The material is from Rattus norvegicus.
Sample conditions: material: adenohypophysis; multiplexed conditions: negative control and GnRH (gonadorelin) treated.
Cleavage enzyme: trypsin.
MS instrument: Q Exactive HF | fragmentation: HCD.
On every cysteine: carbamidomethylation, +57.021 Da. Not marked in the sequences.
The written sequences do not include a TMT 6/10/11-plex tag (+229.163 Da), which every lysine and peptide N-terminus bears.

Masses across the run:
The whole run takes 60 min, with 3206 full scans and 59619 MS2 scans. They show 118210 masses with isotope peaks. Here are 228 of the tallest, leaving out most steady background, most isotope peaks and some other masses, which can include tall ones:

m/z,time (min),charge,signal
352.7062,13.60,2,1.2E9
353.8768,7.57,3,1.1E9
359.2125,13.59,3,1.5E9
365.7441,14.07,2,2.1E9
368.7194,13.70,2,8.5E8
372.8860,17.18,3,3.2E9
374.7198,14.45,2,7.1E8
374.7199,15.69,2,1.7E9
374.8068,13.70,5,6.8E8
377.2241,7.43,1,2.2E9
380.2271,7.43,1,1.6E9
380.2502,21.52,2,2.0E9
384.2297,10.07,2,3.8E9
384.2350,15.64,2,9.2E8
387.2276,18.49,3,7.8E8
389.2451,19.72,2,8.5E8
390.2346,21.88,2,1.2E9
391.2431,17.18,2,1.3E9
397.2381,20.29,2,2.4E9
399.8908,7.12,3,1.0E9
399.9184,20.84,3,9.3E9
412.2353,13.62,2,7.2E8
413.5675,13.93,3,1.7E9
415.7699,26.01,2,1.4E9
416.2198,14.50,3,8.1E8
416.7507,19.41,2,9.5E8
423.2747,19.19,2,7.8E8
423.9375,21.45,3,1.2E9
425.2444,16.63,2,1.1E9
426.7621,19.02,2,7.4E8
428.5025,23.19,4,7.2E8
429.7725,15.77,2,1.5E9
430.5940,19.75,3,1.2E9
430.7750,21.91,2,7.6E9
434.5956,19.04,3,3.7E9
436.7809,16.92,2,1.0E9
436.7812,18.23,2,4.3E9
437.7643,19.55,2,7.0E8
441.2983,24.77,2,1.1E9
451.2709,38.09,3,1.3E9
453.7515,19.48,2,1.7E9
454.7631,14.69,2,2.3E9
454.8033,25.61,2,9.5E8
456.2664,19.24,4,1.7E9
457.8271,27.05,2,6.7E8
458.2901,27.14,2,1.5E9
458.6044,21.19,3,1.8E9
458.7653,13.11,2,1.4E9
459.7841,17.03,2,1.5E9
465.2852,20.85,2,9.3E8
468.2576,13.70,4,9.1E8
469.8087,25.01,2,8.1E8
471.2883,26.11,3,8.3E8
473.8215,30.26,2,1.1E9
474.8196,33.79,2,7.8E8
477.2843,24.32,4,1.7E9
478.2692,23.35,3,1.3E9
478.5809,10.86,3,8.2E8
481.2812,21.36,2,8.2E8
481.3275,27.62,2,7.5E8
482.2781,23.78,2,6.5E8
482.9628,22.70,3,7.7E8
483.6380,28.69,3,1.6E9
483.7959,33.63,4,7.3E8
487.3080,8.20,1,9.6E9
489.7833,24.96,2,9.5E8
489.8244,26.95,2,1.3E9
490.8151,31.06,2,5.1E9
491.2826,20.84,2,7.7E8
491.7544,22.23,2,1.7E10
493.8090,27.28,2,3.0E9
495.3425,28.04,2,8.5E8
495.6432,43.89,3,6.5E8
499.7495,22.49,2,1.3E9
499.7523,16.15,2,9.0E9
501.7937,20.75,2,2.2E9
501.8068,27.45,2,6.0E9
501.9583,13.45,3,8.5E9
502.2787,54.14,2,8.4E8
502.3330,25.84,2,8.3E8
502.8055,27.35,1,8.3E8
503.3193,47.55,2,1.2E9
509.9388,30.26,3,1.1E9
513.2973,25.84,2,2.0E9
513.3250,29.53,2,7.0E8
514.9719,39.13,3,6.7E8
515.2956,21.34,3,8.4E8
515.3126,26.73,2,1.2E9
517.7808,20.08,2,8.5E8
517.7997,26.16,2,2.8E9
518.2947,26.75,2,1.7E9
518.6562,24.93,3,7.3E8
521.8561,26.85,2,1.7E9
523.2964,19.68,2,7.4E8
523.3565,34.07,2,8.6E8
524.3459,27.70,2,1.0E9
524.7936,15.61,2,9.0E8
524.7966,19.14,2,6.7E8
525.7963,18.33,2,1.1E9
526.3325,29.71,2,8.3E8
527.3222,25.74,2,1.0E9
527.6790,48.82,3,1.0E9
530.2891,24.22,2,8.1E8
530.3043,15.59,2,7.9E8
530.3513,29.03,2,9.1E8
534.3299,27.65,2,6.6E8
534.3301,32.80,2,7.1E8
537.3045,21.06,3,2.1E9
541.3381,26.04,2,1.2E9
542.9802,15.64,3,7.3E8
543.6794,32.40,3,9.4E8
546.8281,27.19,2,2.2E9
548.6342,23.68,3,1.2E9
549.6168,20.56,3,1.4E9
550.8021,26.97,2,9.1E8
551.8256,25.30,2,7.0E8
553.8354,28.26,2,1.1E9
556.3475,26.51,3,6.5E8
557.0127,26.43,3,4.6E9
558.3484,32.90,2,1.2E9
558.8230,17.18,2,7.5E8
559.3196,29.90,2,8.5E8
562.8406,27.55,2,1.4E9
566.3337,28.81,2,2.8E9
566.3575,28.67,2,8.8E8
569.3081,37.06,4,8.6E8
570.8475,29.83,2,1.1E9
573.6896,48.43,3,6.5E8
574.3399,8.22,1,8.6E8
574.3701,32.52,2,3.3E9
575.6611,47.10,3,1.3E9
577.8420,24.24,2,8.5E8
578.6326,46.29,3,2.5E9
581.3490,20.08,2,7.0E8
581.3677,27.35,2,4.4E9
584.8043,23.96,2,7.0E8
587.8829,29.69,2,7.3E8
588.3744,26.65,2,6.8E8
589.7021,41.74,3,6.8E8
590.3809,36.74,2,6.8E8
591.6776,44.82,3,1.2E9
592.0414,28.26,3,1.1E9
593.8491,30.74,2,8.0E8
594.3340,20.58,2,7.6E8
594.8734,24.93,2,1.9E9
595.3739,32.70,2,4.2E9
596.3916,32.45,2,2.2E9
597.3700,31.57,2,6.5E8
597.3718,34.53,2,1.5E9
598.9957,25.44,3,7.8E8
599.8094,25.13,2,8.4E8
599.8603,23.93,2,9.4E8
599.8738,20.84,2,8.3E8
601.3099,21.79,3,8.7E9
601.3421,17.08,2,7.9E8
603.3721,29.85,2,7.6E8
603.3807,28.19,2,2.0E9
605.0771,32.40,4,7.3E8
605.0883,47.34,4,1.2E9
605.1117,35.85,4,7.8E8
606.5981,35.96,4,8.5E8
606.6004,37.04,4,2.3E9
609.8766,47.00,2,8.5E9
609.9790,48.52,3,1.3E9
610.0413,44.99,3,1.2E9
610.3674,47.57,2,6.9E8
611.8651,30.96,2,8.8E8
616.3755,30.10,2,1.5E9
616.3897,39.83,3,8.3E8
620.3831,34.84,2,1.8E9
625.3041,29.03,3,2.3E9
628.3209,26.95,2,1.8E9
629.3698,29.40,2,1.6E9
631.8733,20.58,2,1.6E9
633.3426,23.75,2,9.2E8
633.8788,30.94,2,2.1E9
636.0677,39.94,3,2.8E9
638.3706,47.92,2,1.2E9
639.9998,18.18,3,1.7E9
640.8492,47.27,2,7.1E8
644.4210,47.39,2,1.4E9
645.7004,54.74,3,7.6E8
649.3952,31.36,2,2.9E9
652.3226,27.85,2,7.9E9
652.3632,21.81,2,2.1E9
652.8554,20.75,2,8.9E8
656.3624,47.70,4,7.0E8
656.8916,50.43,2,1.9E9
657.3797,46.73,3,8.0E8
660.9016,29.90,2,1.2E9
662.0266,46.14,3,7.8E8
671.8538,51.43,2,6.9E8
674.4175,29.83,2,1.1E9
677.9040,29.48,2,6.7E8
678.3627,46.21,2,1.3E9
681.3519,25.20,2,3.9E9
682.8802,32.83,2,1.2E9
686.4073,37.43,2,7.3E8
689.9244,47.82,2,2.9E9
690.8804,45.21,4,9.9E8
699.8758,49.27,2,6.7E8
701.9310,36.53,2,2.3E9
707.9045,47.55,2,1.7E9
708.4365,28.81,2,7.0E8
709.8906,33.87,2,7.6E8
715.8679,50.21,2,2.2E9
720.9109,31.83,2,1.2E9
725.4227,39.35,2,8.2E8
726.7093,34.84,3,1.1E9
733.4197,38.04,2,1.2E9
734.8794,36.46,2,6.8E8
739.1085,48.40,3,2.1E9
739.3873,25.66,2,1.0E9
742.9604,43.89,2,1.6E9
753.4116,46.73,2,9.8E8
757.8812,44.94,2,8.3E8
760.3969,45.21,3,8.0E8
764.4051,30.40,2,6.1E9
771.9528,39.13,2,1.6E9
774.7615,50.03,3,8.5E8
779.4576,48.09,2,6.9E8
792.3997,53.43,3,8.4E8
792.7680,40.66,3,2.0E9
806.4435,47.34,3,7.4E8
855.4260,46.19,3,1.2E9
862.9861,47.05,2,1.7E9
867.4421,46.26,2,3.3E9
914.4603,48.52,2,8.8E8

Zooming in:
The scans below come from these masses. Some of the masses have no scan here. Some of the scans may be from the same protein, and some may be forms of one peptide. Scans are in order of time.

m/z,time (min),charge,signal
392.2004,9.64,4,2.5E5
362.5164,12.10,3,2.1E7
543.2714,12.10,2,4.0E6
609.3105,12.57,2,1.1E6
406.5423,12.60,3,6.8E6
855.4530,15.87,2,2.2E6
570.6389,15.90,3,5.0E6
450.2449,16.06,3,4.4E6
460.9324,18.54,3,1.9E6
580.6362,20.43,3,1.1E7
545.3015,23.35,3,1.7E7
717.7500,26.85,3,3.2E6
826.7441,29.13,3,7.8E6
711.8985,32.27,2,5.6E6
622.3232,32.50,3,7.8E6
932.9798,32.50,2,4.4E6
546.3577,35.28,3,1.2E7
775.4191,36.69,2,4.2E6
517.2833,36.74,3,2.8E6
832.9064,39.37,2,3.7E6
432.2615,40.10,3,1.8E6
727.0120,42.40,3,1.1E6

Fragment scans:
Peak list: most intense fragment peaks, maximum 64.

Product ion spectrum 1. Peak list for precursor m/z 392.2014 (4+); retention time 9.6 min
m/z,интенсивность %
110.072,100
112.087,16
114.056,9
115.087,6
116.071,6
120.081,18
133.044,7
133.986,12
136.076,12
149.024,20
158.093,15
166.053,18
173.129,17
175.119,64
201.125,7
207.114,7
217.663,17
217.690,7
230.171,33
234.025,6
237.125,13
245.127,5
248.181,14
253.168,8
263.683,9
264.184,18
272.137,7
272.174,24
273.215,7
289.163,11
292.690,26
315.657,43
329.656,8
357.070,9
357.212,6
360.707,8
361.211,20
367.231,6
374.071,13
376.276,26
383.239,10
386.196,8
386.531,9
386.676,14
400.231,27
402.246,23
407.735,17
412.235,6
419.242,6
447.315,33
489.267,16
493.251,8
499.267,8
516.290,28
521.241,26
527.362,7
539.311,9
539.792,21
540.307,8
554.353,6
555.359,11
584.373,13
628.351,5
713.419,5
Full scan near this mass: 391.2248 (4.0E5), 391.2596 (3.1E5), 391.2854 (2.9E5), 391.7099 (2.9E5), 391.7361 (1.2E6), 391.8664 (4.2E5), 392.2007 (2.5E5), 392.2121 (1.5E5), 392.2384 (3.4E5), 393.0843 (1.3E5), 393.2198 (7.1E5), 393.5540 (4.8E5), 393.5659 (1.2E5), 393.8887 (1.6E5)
Peaks accounted for: no assignments
Matches: unidentified

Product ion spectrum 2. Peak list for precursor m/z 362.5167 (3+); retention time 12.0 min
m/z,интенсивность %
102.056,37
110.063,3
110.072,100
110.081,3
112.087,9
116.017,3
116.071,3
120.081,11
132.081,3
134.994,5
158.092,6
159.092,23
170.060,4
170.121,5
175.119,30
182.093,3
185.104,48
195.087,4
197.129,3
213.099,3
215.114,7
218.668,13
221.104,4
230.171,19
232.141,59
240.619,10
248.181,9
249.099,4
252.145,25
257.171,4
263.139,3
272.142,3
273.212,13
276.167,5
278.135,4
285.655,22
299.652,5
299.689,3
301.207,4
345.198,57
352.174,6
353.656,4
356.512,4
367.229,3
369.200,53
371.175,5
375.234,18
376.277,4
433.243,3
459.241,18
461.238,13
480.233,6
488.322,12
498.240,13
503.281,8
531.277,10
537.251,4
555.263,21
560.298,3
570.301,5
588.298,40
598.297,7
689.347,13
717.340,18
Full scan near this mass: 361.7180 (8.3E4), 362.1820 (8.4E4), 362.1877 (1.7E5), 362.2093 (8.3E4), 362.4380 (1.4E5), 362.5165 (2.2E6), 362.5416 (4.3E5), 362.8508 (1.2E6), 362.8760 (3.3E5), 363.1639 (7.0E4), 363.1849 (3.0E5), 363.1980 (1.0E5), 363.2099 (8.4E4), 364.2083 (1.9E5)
Peaks accounted for: 175.119 (y1), 232.141 (y2), 369.200 (y3), 185.104 (y3^2), 498.240 (y4), 555.263 (y5), 278.135 (y5^2), 371.175 (y6^2), 345.198 (b1), 531.277 (b2), 588.298 (b3), 717.340 (b4), 158.092 (y1-17), 215.114 (y2-17), 352.174 (y3-17), 480.233 (y4-18), 240.619 (y4-18^2), 537.251 (y5-18), 503.281 (a2), 560.298 (a3), 689.347 (a4), 356.512 (precursor-18^3), 195.087 (internal HG), 102.056 (imm E), 110.072 (imm H), 112.087 (imm R-17), 159.092 (imm W), 230.171 (intact tag)
Matches:
- DWGEHGR (confidence 99%)

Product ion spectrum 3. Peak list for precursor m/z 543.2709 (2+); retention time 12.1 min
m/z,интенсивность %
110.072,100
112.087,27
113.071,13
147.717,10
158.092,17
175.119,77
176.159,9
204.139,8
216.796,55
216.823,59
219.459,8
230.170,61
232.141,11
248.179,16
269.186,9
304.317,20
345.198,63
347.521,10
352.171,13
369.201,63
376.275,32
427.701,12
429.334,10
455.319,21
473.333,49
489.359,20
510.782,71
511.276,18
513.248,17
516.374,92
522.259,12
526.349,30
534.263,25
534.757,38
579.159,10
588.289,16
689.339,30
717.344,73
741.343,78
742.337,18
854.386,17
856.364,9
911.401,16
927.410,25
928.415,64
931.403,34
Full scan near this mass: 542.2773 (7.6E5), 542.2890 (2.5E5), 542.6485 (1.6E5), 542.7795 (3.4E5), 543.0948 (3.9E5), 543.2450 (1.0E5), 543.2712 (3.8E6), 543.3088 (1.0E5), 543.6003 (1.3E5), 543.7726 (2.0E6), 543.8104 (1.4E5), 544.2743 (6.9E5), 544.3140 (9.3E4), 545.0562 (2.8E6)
Same neutral mass as scan 2, in a different charge state and at about the same time. The peaks in common include that scan's b1, b3, b4, y1, y2 and y3.
Peaks accounted for: 175.119 (y1), 232.141 (y2), 369.201 (y3), 741.343 (y6), 345.198 (b1), 588.289 (b3), 717.344 (b4), 854.386 (b5), 427.701 (b5^2), 158.092 (y1-17), 352.171 (y3-17), 534.263 (precursor-18^2), 534.757 (precursor-17^2), 110.072 (imm H), 112.087 (imm R-17), 230.170 (intact tag)
Matches:
- DWGEHGR (confidence 95%)

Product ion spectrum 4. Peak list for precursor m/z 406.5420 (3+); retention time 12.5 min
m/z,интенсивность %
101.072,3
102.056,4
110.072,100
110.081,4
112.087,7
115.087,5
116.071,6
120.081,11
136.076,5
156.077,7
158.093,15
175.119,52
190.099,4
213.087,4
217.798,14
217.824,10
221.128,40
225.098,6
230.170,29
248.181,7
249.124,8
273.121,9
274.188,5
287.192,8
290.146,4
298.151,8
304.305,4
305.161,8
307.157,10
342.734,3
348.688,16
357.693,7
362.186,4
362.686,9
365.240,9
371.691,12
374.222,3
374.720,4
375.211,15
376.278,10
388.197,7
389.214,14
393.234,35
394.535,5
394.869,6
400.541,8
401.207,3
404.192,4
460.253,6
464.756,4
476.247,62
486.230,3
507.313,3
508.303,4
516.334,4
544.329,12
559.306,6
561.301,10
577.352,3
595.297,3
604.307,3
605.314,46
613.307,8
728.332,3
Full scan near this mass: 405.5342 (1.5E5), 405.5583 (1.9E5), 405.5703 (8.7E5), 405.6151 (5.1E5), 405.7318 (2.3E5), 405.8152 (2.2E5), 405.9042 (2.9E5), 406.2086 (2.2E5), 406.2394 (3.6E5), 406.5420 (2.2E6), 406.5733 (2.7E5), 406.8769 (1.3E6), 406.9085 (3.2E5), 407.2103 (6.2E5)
Peaks accounted for: 175.119 (y1), 290.146 (y2), 389.214 (y3), 476.247 (y4), 613.307 (y5), 307.157 (y5^2), 728.332 (y6), 393.234 (b1), 605.314 (b3), 371.691 (b4^2), 158.093 (y1-17), 273.121 (y2-17), 595.297 (y5-18), 298.151 (y5-18^2), 404.192 (y7-18^2), 362.686 (b4-18^2), 365.240 (a1), 400.541 (precursor-18^3), 213.087 (internal PN(deam)), 225.098 (internal HS), 110.072 (imm H), 112.087 (imm R-17), 136.076 (imm Y), 230.170 (intact tag)
Matches:
- YPN(deam)HSVDR (confidence 99%)

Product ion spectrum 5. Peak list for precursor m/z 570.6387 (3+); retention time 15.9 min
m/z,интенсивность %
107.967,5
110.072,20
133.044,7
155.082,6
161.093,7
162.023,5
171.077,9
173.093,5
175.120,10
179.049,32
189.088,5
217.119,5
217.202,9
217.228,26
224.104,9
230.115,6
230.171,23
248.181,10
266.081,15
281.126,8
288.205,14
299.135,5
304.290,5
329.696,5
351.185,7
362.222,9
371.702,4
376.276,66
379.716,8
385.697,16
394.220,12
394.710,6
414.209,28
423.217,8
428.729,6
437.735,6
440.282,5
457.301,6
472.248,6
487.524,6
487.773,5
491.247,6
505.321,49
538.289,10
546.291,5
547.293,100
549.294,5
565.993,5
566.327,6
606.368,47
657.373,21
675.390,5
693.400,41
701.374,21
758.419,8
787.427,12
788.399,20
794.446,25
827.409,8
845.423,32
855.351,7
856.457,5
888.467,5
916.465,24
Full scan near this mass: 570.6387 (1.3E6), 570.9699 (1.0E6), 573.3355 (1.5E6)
Peaks accounted for: 376.276 (y1), 505.321 (y2), 606.368 (y3), 693.400 (y4), 794.446 (y5), 547.293 (b3), 701.374 (b5), 788.399 (b6), 845.423 (b7), 916.465 (b8), 675.390 (y4-18), 827.409 (b7-18), 888.467 (a8), 155.082 (internal PG), 161.093 (internal TS-28), 171.077 (internal TS-18), 173.093 (internal AT), 189.088 (internal TS), 230.115 (internal GAT), 299.135 (internal PGSG), 230.171 (intact tag)
Matches:
- TTDPGSGATSTEK (confidence 99%)

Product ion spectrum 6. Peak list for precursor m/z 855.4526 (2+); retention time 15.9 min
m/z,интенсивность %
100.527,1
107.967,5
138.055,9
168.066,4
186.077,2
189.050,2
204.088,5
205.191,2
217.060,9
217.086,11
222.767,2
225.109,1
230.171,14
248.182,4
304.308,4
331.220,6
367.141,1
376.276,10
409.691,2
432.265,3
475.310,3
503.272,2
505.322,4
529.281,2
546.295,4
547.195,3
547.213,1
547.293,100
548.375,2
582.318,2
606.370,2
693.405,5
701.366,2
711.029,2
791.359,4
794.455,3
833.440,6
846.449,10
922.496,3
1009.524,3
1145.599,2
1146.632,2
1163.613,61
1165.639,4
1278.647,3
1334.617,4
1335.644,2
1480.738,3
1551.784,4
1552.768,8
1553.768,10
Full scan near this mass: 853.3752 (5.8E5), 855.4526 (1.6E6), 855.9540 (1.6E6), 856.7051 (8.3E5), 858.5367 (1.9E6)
Same neutral mass as scan 5, at another charge and at about the same time. Shared peaks include that scan's b3, b5, y1, y2, y3, y4 and y5.
Peaks accounted for: 376.276 (y1), 505.322 (y2), 606.370 (y3), 693.405 (y4), 794.455 (y5), 922.496 (y7), 1009.524 (y8), 1163.613 (y10), 582.318 (y10^2), 1278.647 (y11), 331.220 (b1), 432.265 (b2), 547.293 (b3), 701.366 (b5), 1334.617 (b12), 1145.599 (y10-18), 529.281 (b3-18), 846.449 (precursor-18^2), 230.171 (intact tag)
Matches:
- TTDPGSGATSTEK (confidence 99%)

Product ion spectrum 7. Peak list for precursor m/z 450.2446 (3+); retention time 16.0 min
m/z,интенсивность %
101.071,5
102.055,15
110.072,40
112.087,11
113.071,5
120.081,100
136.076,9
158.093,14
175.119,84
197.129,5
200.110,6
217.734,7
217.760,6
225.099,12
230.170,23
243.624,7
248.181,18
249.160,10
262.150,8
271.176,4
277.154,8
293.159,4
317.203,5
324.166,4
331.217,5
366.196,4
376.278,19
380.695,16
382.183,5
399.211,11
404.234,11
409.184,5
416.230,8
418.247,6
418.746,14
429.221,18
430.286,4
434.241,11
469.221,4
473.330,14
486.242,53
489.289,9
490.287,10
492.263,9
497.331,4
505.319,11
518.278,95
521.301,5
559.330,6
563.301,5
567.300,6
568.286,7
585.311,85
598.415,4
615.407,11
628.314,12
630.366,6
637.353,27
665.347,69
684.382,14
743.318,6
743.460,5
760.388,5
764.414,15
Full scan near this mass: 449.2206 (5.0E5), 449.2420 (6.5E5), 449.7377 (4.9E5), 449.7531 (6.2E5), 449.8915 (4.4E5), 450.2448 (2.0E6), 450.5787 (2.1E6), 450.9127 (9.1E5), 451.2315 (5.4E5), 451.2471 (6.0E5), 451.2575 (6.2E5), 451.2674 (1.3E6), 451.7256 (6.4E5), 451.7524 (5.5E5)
Peaks accounted for: 175.119 (y1), 262.150 (y2), 399.211 (y3), 200.110 (y3^2), 486.242 (y4), 243.624 (y4^2), 585.311 (y5), 293.159 (y5^2), 684.382 (y6), 416.230 (y7^2), 317.203 (b1), 404.234 (b2), 518.278 (b3), 665.347 (b4), 764.414 (b5), 158.093 (y1-17), 382.183 (y3-17), 469.221 (y4-17), 567.300 (y5-18), 568.286 (y5-17), 490.287 (a3), 637.353 (a4), 225.099 (internal SH), 324.166 (internal VSH), 110.072 (imm H), 112.087 (imm R-17), 120.081 (imm F), 230.170 (intact tag)
Matches:
- SSNFVVSHSR (confidence 99%)

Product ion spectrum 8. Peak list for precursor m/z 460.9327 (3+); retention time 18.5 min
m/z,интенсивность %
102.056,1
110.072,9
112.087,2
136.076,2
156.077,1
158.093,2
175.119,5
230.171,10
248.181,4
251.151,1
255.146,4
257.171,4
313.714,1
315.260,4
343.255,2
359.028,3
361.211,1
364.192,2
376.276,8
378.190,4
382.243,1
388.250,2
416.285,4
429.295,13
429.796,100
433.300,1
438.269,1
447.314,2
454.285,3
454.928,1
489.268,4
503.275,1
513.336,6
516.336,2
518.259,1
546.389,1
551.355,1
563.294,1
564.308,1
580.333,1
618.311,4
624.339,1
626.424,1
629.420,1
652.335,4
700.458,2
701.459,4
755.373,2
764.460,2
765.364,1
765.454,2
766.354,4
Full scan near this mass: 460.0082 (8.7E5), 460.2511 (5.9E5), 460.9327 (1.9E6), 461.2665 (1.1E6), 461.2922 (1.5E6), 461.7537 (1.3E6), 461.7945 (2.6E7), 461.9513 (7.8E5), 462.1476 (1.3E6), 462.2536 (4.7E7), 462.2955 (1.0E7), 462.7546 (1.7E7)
Peaks accounted for: 376.276 (y1), 513.336 (y2), 257.171 (y2^2), 626.424 (y3), 313.714 (y3^2), 382.243 (y4^2), 618.311 (b3), 755.373 (b4), 378.190 (b4^2), 454.928 (precursor-18^3), 110.072 (imm H), 230.171 (intact tag)
Matches:
- CIN(deam)HLHK (confidence 95%)

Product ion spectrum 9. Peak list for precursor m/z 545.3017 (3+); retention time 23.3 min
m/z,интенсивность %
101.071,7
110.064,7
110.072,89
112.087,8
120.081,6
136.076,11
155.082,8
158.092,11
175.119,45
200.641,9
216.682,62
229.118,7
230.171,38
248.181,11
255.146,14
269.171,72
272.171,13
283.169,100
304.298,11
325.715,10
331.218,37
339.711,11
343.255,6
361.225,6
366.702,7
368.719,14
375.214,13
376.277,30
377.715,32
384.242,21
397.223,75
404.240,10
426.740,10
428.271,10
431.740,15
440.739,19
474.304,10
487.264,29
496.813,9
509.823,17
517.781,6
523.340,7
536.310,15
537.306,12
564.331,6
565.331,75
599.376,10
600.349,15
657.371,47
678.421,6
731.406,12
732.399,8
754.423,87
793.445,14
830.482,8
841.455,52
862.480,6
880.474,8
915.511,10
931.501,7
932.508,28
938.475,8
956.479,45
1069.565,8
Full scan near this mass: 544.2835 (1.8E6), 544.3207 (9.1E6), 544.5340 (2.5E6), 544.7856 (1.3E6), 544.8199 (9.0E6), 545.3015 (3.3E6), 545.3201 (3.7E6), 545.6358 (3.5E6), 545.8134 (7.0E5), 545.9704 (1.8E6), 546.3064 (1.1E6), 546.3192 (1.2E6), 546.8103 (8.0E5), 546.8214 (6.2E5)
Peaks accounted for: 175.119 (y1), 272.171 (y2), 487.264 (y4), 600.349 (y5), 657.371 (y6), 754.423 (y7), 377.715 (y7^2), 841.455 (y8), 956.479 (y9), 1069.565 (y10), 331.218 (b1), 428.271 (b2), 565.331 (b3), 283.169 (b3^2), 678.421 (b4), 339.711 (b4^2), 793.445 (b5), 397.223 (b5^2), 880.474 (b6), 440.739 (b6^2), 517.781 (b8^2), 158.092 (y1-17), 255.146 (y2-17), 938.475 (y9-18), 431.740 (b6-18^2), 155.082 (internal PG), 229.118 (internal LD), 101.071 (imm Q), 110.072 (imm H), 112.087 (imm R-17), 230.171 (intact tag)
Matches:
- TPHLDSPGISQPR (confidence 99%)

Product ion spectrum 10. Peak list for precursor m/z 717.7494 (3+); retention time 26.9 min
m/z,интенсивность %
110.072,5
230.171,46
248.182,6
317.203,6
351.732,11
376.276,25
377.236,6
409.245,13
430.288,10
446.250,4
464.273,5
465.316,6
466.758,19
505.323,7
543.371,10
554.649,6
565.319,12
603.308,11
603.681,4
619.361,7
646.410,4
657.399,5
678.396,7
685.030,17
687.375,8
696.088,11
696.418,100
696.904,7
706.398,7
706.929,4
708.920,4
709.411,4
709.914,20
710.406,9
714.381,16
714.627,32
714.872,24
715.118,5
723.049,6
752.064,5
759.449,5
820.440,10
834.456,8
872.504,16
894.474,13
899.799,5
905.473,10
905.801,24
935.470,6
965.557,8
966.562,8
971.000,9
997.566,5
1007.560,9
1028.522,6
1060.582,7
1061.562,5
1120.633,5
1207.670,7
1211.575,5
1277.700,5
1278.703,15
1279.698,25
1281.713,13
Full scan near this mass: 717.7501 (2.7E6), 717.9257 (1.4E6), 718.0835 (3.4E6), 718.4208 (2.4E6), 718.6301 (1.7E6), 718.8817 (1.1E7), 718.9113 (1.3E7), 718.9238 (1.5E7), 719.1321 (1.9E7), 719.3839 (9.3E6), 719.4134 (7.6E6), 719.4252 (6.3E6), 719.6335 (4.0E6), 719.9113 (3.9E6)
Peaks accounted for: 376.276 (y1), 505.323 (y2), 465.316 (b4^2), 657.399 (b8^2), 706.929 (b9^2), 820.440 (y5-18), 446.250 (y6-18^2), 603.308 (y9-17^2), 696.418 (precursor-64^3), 230.171 (intact tag)
Matches:
- TLQKPESAVSM(ox)EK (confidence 90%)

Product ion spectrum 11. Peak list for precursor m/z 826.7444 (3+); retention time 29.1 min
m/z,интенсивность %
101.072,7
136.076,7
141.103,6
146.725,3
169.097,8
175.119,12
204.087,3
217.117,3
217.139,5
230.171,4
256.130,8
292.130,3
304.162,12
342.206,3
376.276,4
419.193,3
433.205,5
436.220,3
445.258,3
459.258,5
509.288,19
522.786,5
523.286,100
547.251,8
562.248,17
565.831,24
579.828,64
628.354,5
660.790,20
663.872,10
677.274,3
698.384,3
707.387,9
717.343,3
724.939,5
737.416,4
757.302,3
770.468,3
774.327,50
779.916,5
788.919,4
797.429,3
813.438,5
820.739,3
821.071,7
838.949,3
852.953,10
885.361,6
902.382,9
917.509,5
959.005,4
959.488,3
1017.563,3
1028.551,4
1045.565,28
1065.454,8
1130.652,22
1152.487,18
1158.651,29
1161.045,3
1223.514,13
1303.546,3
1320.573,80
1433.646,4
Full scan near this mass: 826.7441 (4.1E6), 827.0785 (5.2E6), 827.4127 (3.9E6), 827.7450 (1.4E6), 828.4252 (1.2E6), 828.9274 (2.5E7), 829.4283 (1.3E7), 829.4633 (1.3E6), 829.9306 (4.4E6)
Peaks accounted for: 175.119 (y1), 304.162 (y2), 433.205 (y3), 562.248 (y4), 677.274 (y5), 774.327 (y6), 902.382 (y7), 1065.454 (y8), 1152.487 (y9), 1223.514 (y10), 1320.573 (y11), 660.790 (y11^2), 1433.646 (y12), 342.206 (b4^2), 917.509 (b6), 459.258 (b6^2), 1045.565 (b7), 523.286 (b7^2), 1158.651 (b8), 579.828 (b8^2), 628.354 (b9^2), 663.872 (b10^2), 707.387 (b11^2), 788.919 (b12^2), 852.953 (b13^2), 757.302 (y6-17), 885.361 (y7-17), 1303.546 (y11-17), 737.416 (b5-17), 698.384 (b11-18^2), 779.916 (b12-18^2), 1017.563 (a7), 1130.652 (a8), 820.739 (precursor-18^3), 821.071 (precursor-17^3), 141.103 (internal PA-28), 169.097 (internal PA), 256.130 (internal PAS), 292.130 (internal YQ), 419.193 (internal PASY), 547.251 (internal PASYQ), 101.072 (imm Q), 136.076 (imm Y), 230.171 (intact tag)
Matches:
- ARPEAYQIPASYQPDEEER (confidence 99%)

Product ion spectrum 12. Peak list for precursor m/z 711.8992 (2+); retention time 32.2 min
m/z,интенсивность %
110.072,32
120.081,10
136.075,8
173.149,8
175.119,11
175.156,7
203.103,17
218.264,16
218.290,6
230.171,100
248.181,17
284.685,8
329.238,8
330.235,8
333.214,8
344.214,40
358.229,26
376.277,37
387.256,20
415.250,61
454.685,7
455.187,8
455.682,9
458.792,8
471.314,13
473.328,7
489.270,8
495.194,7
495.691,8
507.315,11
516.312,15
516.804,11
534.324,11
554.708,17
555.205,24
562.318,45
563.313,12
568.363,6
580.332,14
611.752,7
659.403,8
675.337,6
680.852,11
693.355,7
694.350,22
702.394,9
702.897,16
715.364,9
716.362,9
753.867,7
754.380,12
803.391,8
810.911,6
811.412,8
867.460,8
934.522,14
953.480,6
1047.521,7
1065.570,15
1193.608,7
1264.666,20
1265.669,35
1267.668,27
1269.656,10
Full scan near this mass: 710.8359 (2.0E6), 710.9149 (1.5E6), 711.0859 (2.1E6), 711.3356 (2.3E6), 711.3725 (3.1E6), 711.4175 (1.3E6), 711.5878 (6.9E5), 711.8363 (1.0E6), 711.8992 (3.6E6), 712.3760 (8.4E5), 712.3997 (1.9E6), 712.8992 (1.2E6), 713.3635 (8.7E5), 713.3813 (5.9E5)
Peaks accounted for: 376.277 (y1), 507.315 (y2), 934.522 (y6), 1065.570 (y7), 358.229 (b1), 489.270 (b2), 675.337 (b4), 803.391 (b5), 1047.521 (b7), 330.235 (a1), 702.897 (precursor-18^2), 230.171 (intact tag)
Matches:
- QMGEQLMK (confidence 99%)

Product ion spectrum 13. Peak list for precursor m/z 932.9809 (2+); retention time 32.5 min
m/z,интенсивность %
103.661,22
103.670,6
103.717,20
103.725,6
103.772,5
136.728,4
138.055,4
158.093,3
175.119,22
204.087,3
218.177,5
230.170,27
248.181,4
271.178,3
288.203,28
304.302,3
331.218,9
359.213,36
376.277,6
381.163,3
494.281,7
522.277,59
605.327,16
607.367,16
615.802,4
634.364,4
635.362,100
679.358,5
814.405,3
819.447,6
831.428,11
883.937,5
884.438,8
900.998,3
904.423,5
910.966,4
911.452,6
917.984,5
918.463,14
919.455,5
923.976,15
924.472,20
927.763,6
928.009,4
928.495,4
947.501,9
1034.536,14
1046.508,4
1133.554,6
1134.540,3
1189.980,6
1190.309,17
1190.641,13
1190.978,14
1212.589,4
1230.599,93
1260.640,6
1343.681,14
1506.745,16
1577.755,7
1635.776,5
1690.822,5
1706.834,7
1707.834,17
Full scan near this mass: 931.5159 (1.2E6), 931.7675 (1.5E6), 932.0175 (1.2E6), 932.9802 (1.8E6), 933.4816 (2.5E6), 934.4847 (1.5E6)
Peaks accounted for: 175.119 (y1), 288.203 (y2), 605.327 (y5), 831.428 (y7), 918.463 (y8), 1046.508 (y9), 1133.554 (y10), 1230.599 (y11), 615.802 (y11^2), 1343.681 (y12), 1506.745 (y13), 359.213 (b1), 522.277 (b2), 635.362 (b3), 819.447 (b5), 947.501 (b6), 1034.536 (b7), 1260.640 (b9), 1577.755 (b12), 158.093 (y1-17), 271.178 (y2-17), 1212.589 (y11-18), 331.218 (a1), 494.281 (a2), 607.367 (a3), 923.976 (precursor-18^2), 924.472 (precursor-17^2), 230.170 (intact tag)
Matches:
- EYLPSQSPESTELR (confidence 99%)

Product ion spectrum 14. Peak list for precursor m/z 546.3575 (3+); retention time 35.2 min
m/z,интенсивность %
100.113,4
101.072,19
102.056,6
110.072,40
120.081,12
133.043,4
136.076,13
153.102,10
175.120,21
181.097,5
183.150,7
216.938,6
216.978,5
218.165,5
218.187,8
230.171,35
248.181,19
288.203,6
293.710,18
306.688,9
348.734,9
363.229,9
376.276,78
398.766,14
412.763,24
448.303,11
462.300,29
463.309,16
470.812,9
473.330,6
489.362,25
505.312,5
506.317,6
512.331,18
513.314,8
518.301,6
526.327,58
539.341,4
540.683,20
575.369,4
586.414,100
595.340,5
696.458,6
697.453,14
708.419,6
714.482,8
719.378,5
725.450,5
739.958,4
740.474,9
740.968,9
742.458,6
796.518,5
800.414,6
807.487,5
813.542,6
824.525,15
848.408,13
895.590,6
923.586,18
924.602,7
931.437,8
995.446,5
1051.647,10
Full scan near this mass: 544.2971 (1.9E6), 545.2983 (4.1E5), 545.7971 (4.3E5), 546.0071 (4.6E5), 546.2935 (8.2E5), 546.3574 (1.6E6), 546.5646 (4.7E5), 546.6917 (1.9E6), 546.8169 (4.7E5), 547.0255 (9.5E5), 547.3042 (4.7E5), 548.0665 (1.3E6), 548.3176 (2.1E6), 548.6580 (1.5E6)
Peaks accounted for: 376.276 (y1), 489.362 (y2), 586.414 (y3), 293.710 (y3^2), 813.542 (y5), 306.688 (b3^2), 725.450 (b4), 363.229 (b4^2), 824.525 (b5), 412.763 (b5^2), 923.586 (b6), 462.300 (b6^2), 1051.647 (b7), 526.327 (b7^2), 696.458 (y4-18), 796.518 (y5-17), 895.590 (y6-17), 595.340 (b3-17), 708.419 (b4-17), 807.487 (b5-17), 697.453 (a4), 540.683 (precursor-17^3), 101.072 (imm Q), 102.056 (imm E), 230.171 (intact tag)
Matches:
- RPEIVVQPLK (confidence 99%)

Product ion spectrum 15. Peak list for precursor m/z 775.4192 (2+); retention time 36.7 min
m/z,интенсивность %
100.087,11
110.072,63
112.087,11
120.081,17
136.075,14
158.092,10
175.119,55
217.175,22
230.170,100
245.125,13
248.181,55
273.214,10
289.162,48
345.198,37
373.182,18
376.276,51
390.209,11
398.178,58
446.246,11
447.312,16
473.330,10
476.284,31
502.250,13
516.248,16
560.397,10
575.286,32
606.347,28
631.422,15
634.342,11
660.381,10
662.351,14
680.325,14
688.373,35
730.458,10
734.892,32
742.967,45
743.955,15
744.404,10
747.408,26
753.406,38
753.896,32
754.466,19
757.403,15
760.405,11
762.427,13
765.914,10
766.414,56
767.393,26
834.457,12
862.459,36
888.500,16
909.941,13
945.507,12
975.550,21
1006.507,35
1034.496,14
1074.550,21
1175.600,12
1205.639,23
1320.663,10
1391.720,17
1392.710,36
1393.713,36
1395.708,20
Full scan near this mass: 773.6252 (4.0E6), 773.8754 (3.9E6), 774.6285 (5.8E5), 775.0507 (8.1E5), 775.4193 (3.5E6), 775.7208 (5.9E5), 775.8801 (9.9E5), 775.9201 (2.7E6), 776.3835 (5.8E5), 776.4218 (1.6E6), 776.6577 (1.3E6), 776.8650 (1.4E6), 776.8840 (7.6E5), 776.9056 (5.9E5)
Peaks accounted for: 175.119 (y1), 476.284 (y4), 662.351 (y6), 862.459 (y8), 975.550 (y9), 1205.639 (y11), 345.198 (b1), 446.246 (b2), 575.286 (b3), 688.373 (b4), 945.507 (b7), 1074.550 (b8), 1175.600 (b9), 158.092 (y1-17), 245.125 (y2-17), 660.381 (a4), 766.414 (precursor-18^2), 112.087 (imm R-17), 230.170 (intact tag)
Matches:
- DTELSLGETISR (confidence 99%)

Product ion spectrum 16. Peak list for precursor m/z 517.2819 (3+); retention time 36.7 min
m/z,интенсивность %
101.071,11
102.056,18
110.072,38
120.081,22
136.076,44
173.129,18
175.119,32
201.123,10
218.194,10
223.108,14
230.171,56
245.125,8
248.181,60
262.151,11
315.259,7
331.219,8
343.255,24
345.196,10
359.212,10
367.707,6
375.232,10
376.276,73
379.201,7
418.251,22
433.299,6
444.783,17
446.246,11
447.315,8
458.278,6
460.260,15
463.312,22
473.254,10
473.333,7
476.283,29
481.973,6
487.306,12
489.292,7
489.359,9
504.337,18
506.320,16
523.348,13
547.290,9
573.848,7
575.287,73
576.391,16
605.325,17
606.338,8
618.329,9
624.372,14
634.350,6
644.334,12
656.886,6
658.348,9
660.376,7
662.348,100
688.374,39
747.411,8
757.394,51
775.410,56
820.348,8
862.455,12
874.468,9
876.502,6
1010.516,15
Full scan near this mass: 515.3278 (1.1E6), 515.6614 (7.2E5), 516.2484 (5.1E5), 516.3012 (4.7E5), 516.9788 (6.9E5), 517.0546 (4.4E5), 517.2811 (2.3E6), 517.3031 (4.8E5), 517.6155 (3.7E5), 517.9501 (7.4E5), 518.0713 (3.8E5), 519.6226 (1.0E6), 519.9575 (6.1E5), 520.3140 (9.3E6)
Same neutral mass as scan 15, in a different charge state and at about the same time. Recurring here: that scan's b1, b2, b3, b4, y1, y4, y6 and y8.
Peaks accounted for: 175.119 (y1), 262.151 (y2), 375.232 (y3), 476.283 (y4), 605.325 (y5), 662.348 (y6), 862.455 (y8), 345.196 (b1), 446.246 (b2), 575.287 (b3), 688.374 (b4), 775.410 (b5), 245.125 (y2-17), 458.278 (y4-18), 644.334 (y6-18), 757.394 (b5-18), 418.251 (a2), 547.290 (a3), 660.376 (a4), 747.411 (a5), 173.129 (internal LS-28), 201.123 (internal LS), 102.056 (imm E), 230.171 (intact tag)
Matches:
- DTELSLGETISR (confidence 99%)

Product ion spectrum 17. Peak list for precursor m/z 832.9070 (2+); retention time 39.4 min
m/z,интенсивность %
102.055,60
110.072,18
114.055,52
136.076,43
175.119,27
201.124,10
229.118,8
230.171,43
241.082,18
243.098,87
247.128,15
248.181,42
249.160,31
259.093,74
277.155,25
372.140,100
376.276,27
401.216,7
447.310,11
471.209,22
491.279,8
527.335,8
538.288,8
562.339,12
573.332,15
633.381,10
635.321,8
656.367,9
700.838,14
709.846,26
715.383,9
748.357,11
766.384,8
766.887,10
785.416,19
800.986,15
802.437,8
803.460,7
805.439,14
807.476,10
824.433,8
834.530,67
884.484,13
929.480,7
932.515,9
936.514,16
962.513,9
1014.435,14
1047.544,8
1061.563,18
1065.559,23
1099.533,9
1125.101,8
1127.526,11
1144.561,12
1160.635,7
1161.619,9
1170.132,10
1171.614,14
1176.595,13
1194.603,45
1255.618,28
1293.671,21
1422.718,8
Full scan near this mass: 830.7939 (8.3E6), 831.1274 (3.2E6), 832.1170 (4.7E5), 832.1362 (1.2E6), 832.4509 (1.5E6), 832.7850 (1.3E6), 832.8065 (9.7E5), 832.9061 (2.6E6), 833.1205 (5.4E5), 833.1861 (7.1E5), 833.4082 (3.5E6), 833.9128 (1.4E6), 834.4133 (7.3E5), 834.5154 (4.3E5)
Peaks accounted for: no assignments
Matches: unassigned

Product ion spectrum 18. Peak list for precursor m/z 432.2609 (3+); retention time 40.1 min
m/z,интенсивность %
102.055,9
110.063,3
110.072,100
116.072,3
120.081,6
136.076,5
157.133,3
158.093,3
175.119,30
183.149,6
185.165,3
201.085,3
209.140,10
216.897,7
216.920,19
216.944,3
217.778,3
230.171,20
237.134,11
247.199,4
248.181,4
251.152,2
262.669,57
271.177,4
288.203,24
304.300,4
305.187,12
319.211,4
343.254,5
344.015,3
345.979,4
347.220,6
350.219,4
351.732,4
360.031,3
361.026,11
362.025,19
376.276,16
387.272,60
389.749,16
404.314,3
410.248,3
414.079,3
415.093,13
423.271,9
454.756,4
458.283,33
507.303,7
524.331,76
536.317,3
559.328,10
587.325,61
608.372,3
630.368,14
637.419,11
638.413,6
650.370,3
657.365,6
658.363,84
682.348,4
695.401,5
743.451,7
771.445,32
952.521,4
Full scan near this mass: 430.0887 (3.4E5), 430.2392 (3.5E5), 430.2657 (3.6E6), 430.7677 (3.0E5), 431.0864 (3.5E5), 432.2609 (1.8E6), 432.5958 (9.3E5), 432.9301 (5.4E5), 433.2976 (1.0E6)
Peaks accounted for: 175.119 (y1), 288.203 (y2), 387.272 (y3), 524.331 (y4), 262.669 (y4^2), 637.419 (y5), 319.211 (y5^2), 952.521 (y8), 343.254 (b1), 458.283 (b2), 587.325 (b3), 658.363 (b4), 771.445 (b5), 454.756 (b6^2), 158.093 (y1-17), 271.177 (y2-17), 507.303 (y4-17), 410.248 (y7-18^2), 559.328 (a3), 630.368 (a4), 743.451 (a5), 201.085 (internal EA), 209.140 (internal HV-28), 237.134 (internal HV), 251.152 (internal IH), 350.219 (internal IHV), 102.055 (imm E), 110.072 (imm H), 230.171 (intact tag)
Matches:
- LDEAIHVLR (confidence 99%)

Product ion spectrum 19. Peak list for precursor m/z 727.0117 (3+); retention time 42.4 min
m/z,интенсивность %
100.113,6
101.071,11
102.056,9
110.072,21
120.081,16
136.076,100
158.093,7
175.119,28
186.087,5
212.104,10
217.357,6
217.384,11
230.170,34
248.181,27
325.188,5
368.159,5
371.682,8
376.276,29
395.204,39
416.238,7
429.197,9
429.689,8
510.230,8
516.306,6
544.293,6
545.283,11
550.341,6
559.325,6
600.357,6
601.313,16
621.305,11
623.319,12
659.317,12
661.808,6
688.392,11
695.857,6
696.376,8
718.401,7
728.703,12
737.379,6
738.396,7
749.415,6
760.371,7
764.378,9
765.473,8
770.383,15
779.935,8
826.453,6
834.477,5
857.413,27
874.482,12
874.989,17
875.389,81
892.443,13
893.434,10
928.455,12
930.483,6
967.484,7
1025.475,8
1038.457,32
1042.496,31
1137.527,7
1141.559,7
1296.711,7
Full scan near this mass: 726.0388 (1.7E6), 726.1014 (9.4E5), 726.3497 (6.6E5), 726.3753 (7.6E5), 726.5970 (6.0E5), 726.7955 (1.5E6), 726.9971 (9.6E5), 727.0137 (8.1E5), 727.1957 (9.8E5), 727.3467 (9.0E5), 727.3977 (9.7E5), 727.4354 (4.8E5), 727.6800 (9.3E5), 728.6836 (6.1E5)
Peaks accounted for: 175.119 (y1), 395.204 (y3), 510.230 (y4), 623.319 (y5), 770.383 (y6), 857.413 (y7), 928.455 (y8), 1042.496 (y9), 1141.559 (y10), 416.238 (b2), 545.283 (b3), 659.317 (b4), 760.371 (b5), 875.389 (b6), 1038.457 (b7), 1137.527 (b8), 158.093 (y1-17), 1025.475 (y9-17), 186.087 (internal NA), 102.056 (imm E), 120.081 (imm F), 136.076 (imm Y), 230.170 (intact tag)
Matches:
- GEENTDYVNASFIDGYR (confidence 99%)

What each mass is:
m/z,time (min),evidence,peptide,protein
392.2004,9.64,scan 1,unassigned,-
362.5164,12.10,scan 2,DWGEHGR,a variant or close relative of Safb
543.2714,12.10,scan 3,DWGEHGR,a variant or close relative of Safb
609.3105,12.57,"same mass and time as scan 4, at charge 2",YPN(deam)HSVDR,Safb
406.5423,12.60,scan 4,YPN(deam)HSVDR,Safb
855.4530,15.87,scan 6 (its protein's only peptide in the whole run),TTDPGSGATSTEK,Fam210b (rests on one peptide)
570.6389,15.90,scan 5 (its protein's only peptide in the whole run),TTDPGSGATSTEK,Fam210b (rests on one peptide)
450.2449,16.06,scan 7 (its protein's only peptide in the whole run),SSNFVVSHSR,Wdr59 (rests on one peptide)
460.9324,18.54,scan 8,CIN(deam)HLHK,Safb
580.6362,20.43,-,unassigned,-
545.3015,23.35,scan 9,TPHLDSPGISQPR,Syne2
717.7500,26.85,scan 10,TLQKPESAVSM(ox)EK,Syne2
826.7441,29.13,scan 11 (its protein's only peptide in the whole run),ARPEAYQIPASYQPDEEER,Rbck1 (rests on one peptide)
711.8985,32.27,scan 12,QMGEQLMK,Syne2
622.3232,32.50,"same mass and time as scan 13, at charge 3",EYLPSQSPESTELR,Syne2
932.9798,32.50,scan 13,EYLPSQSPESTELR,Syne2
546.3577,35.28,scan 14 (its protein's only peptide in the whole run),RPEIVVQPLK,Mpp7 (rests on one peptide)
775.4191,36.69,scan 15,DTELSLGETISR,Syne2
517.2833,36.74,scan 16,DTELSLGETISR,Syne2
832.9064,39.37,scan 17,unassigned,-
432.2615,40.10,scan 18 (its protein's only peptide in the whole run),LDEAIHVLR,Tcf3 (rests on one peptide)
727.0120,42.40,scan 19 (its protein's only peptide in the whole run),GEENTDYVNASFIDGYR,Ptpra (rests on one peptide)

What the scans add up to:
- Scans 2, 3, 4 and 8: 3 peptides of Scaffold attachment factor B1 (Safb, O88453) or of its close relatives.
- Scans 9, 10, 12, 13, 15 and 16: 5 peptides of Nesprin-2 (Syne2, A0A8I5ZNW6). These scans cover residues 5193-5205, 5791-5802, 5973-5980, 6639-6652 and 6828-6840 of its 6900 residues.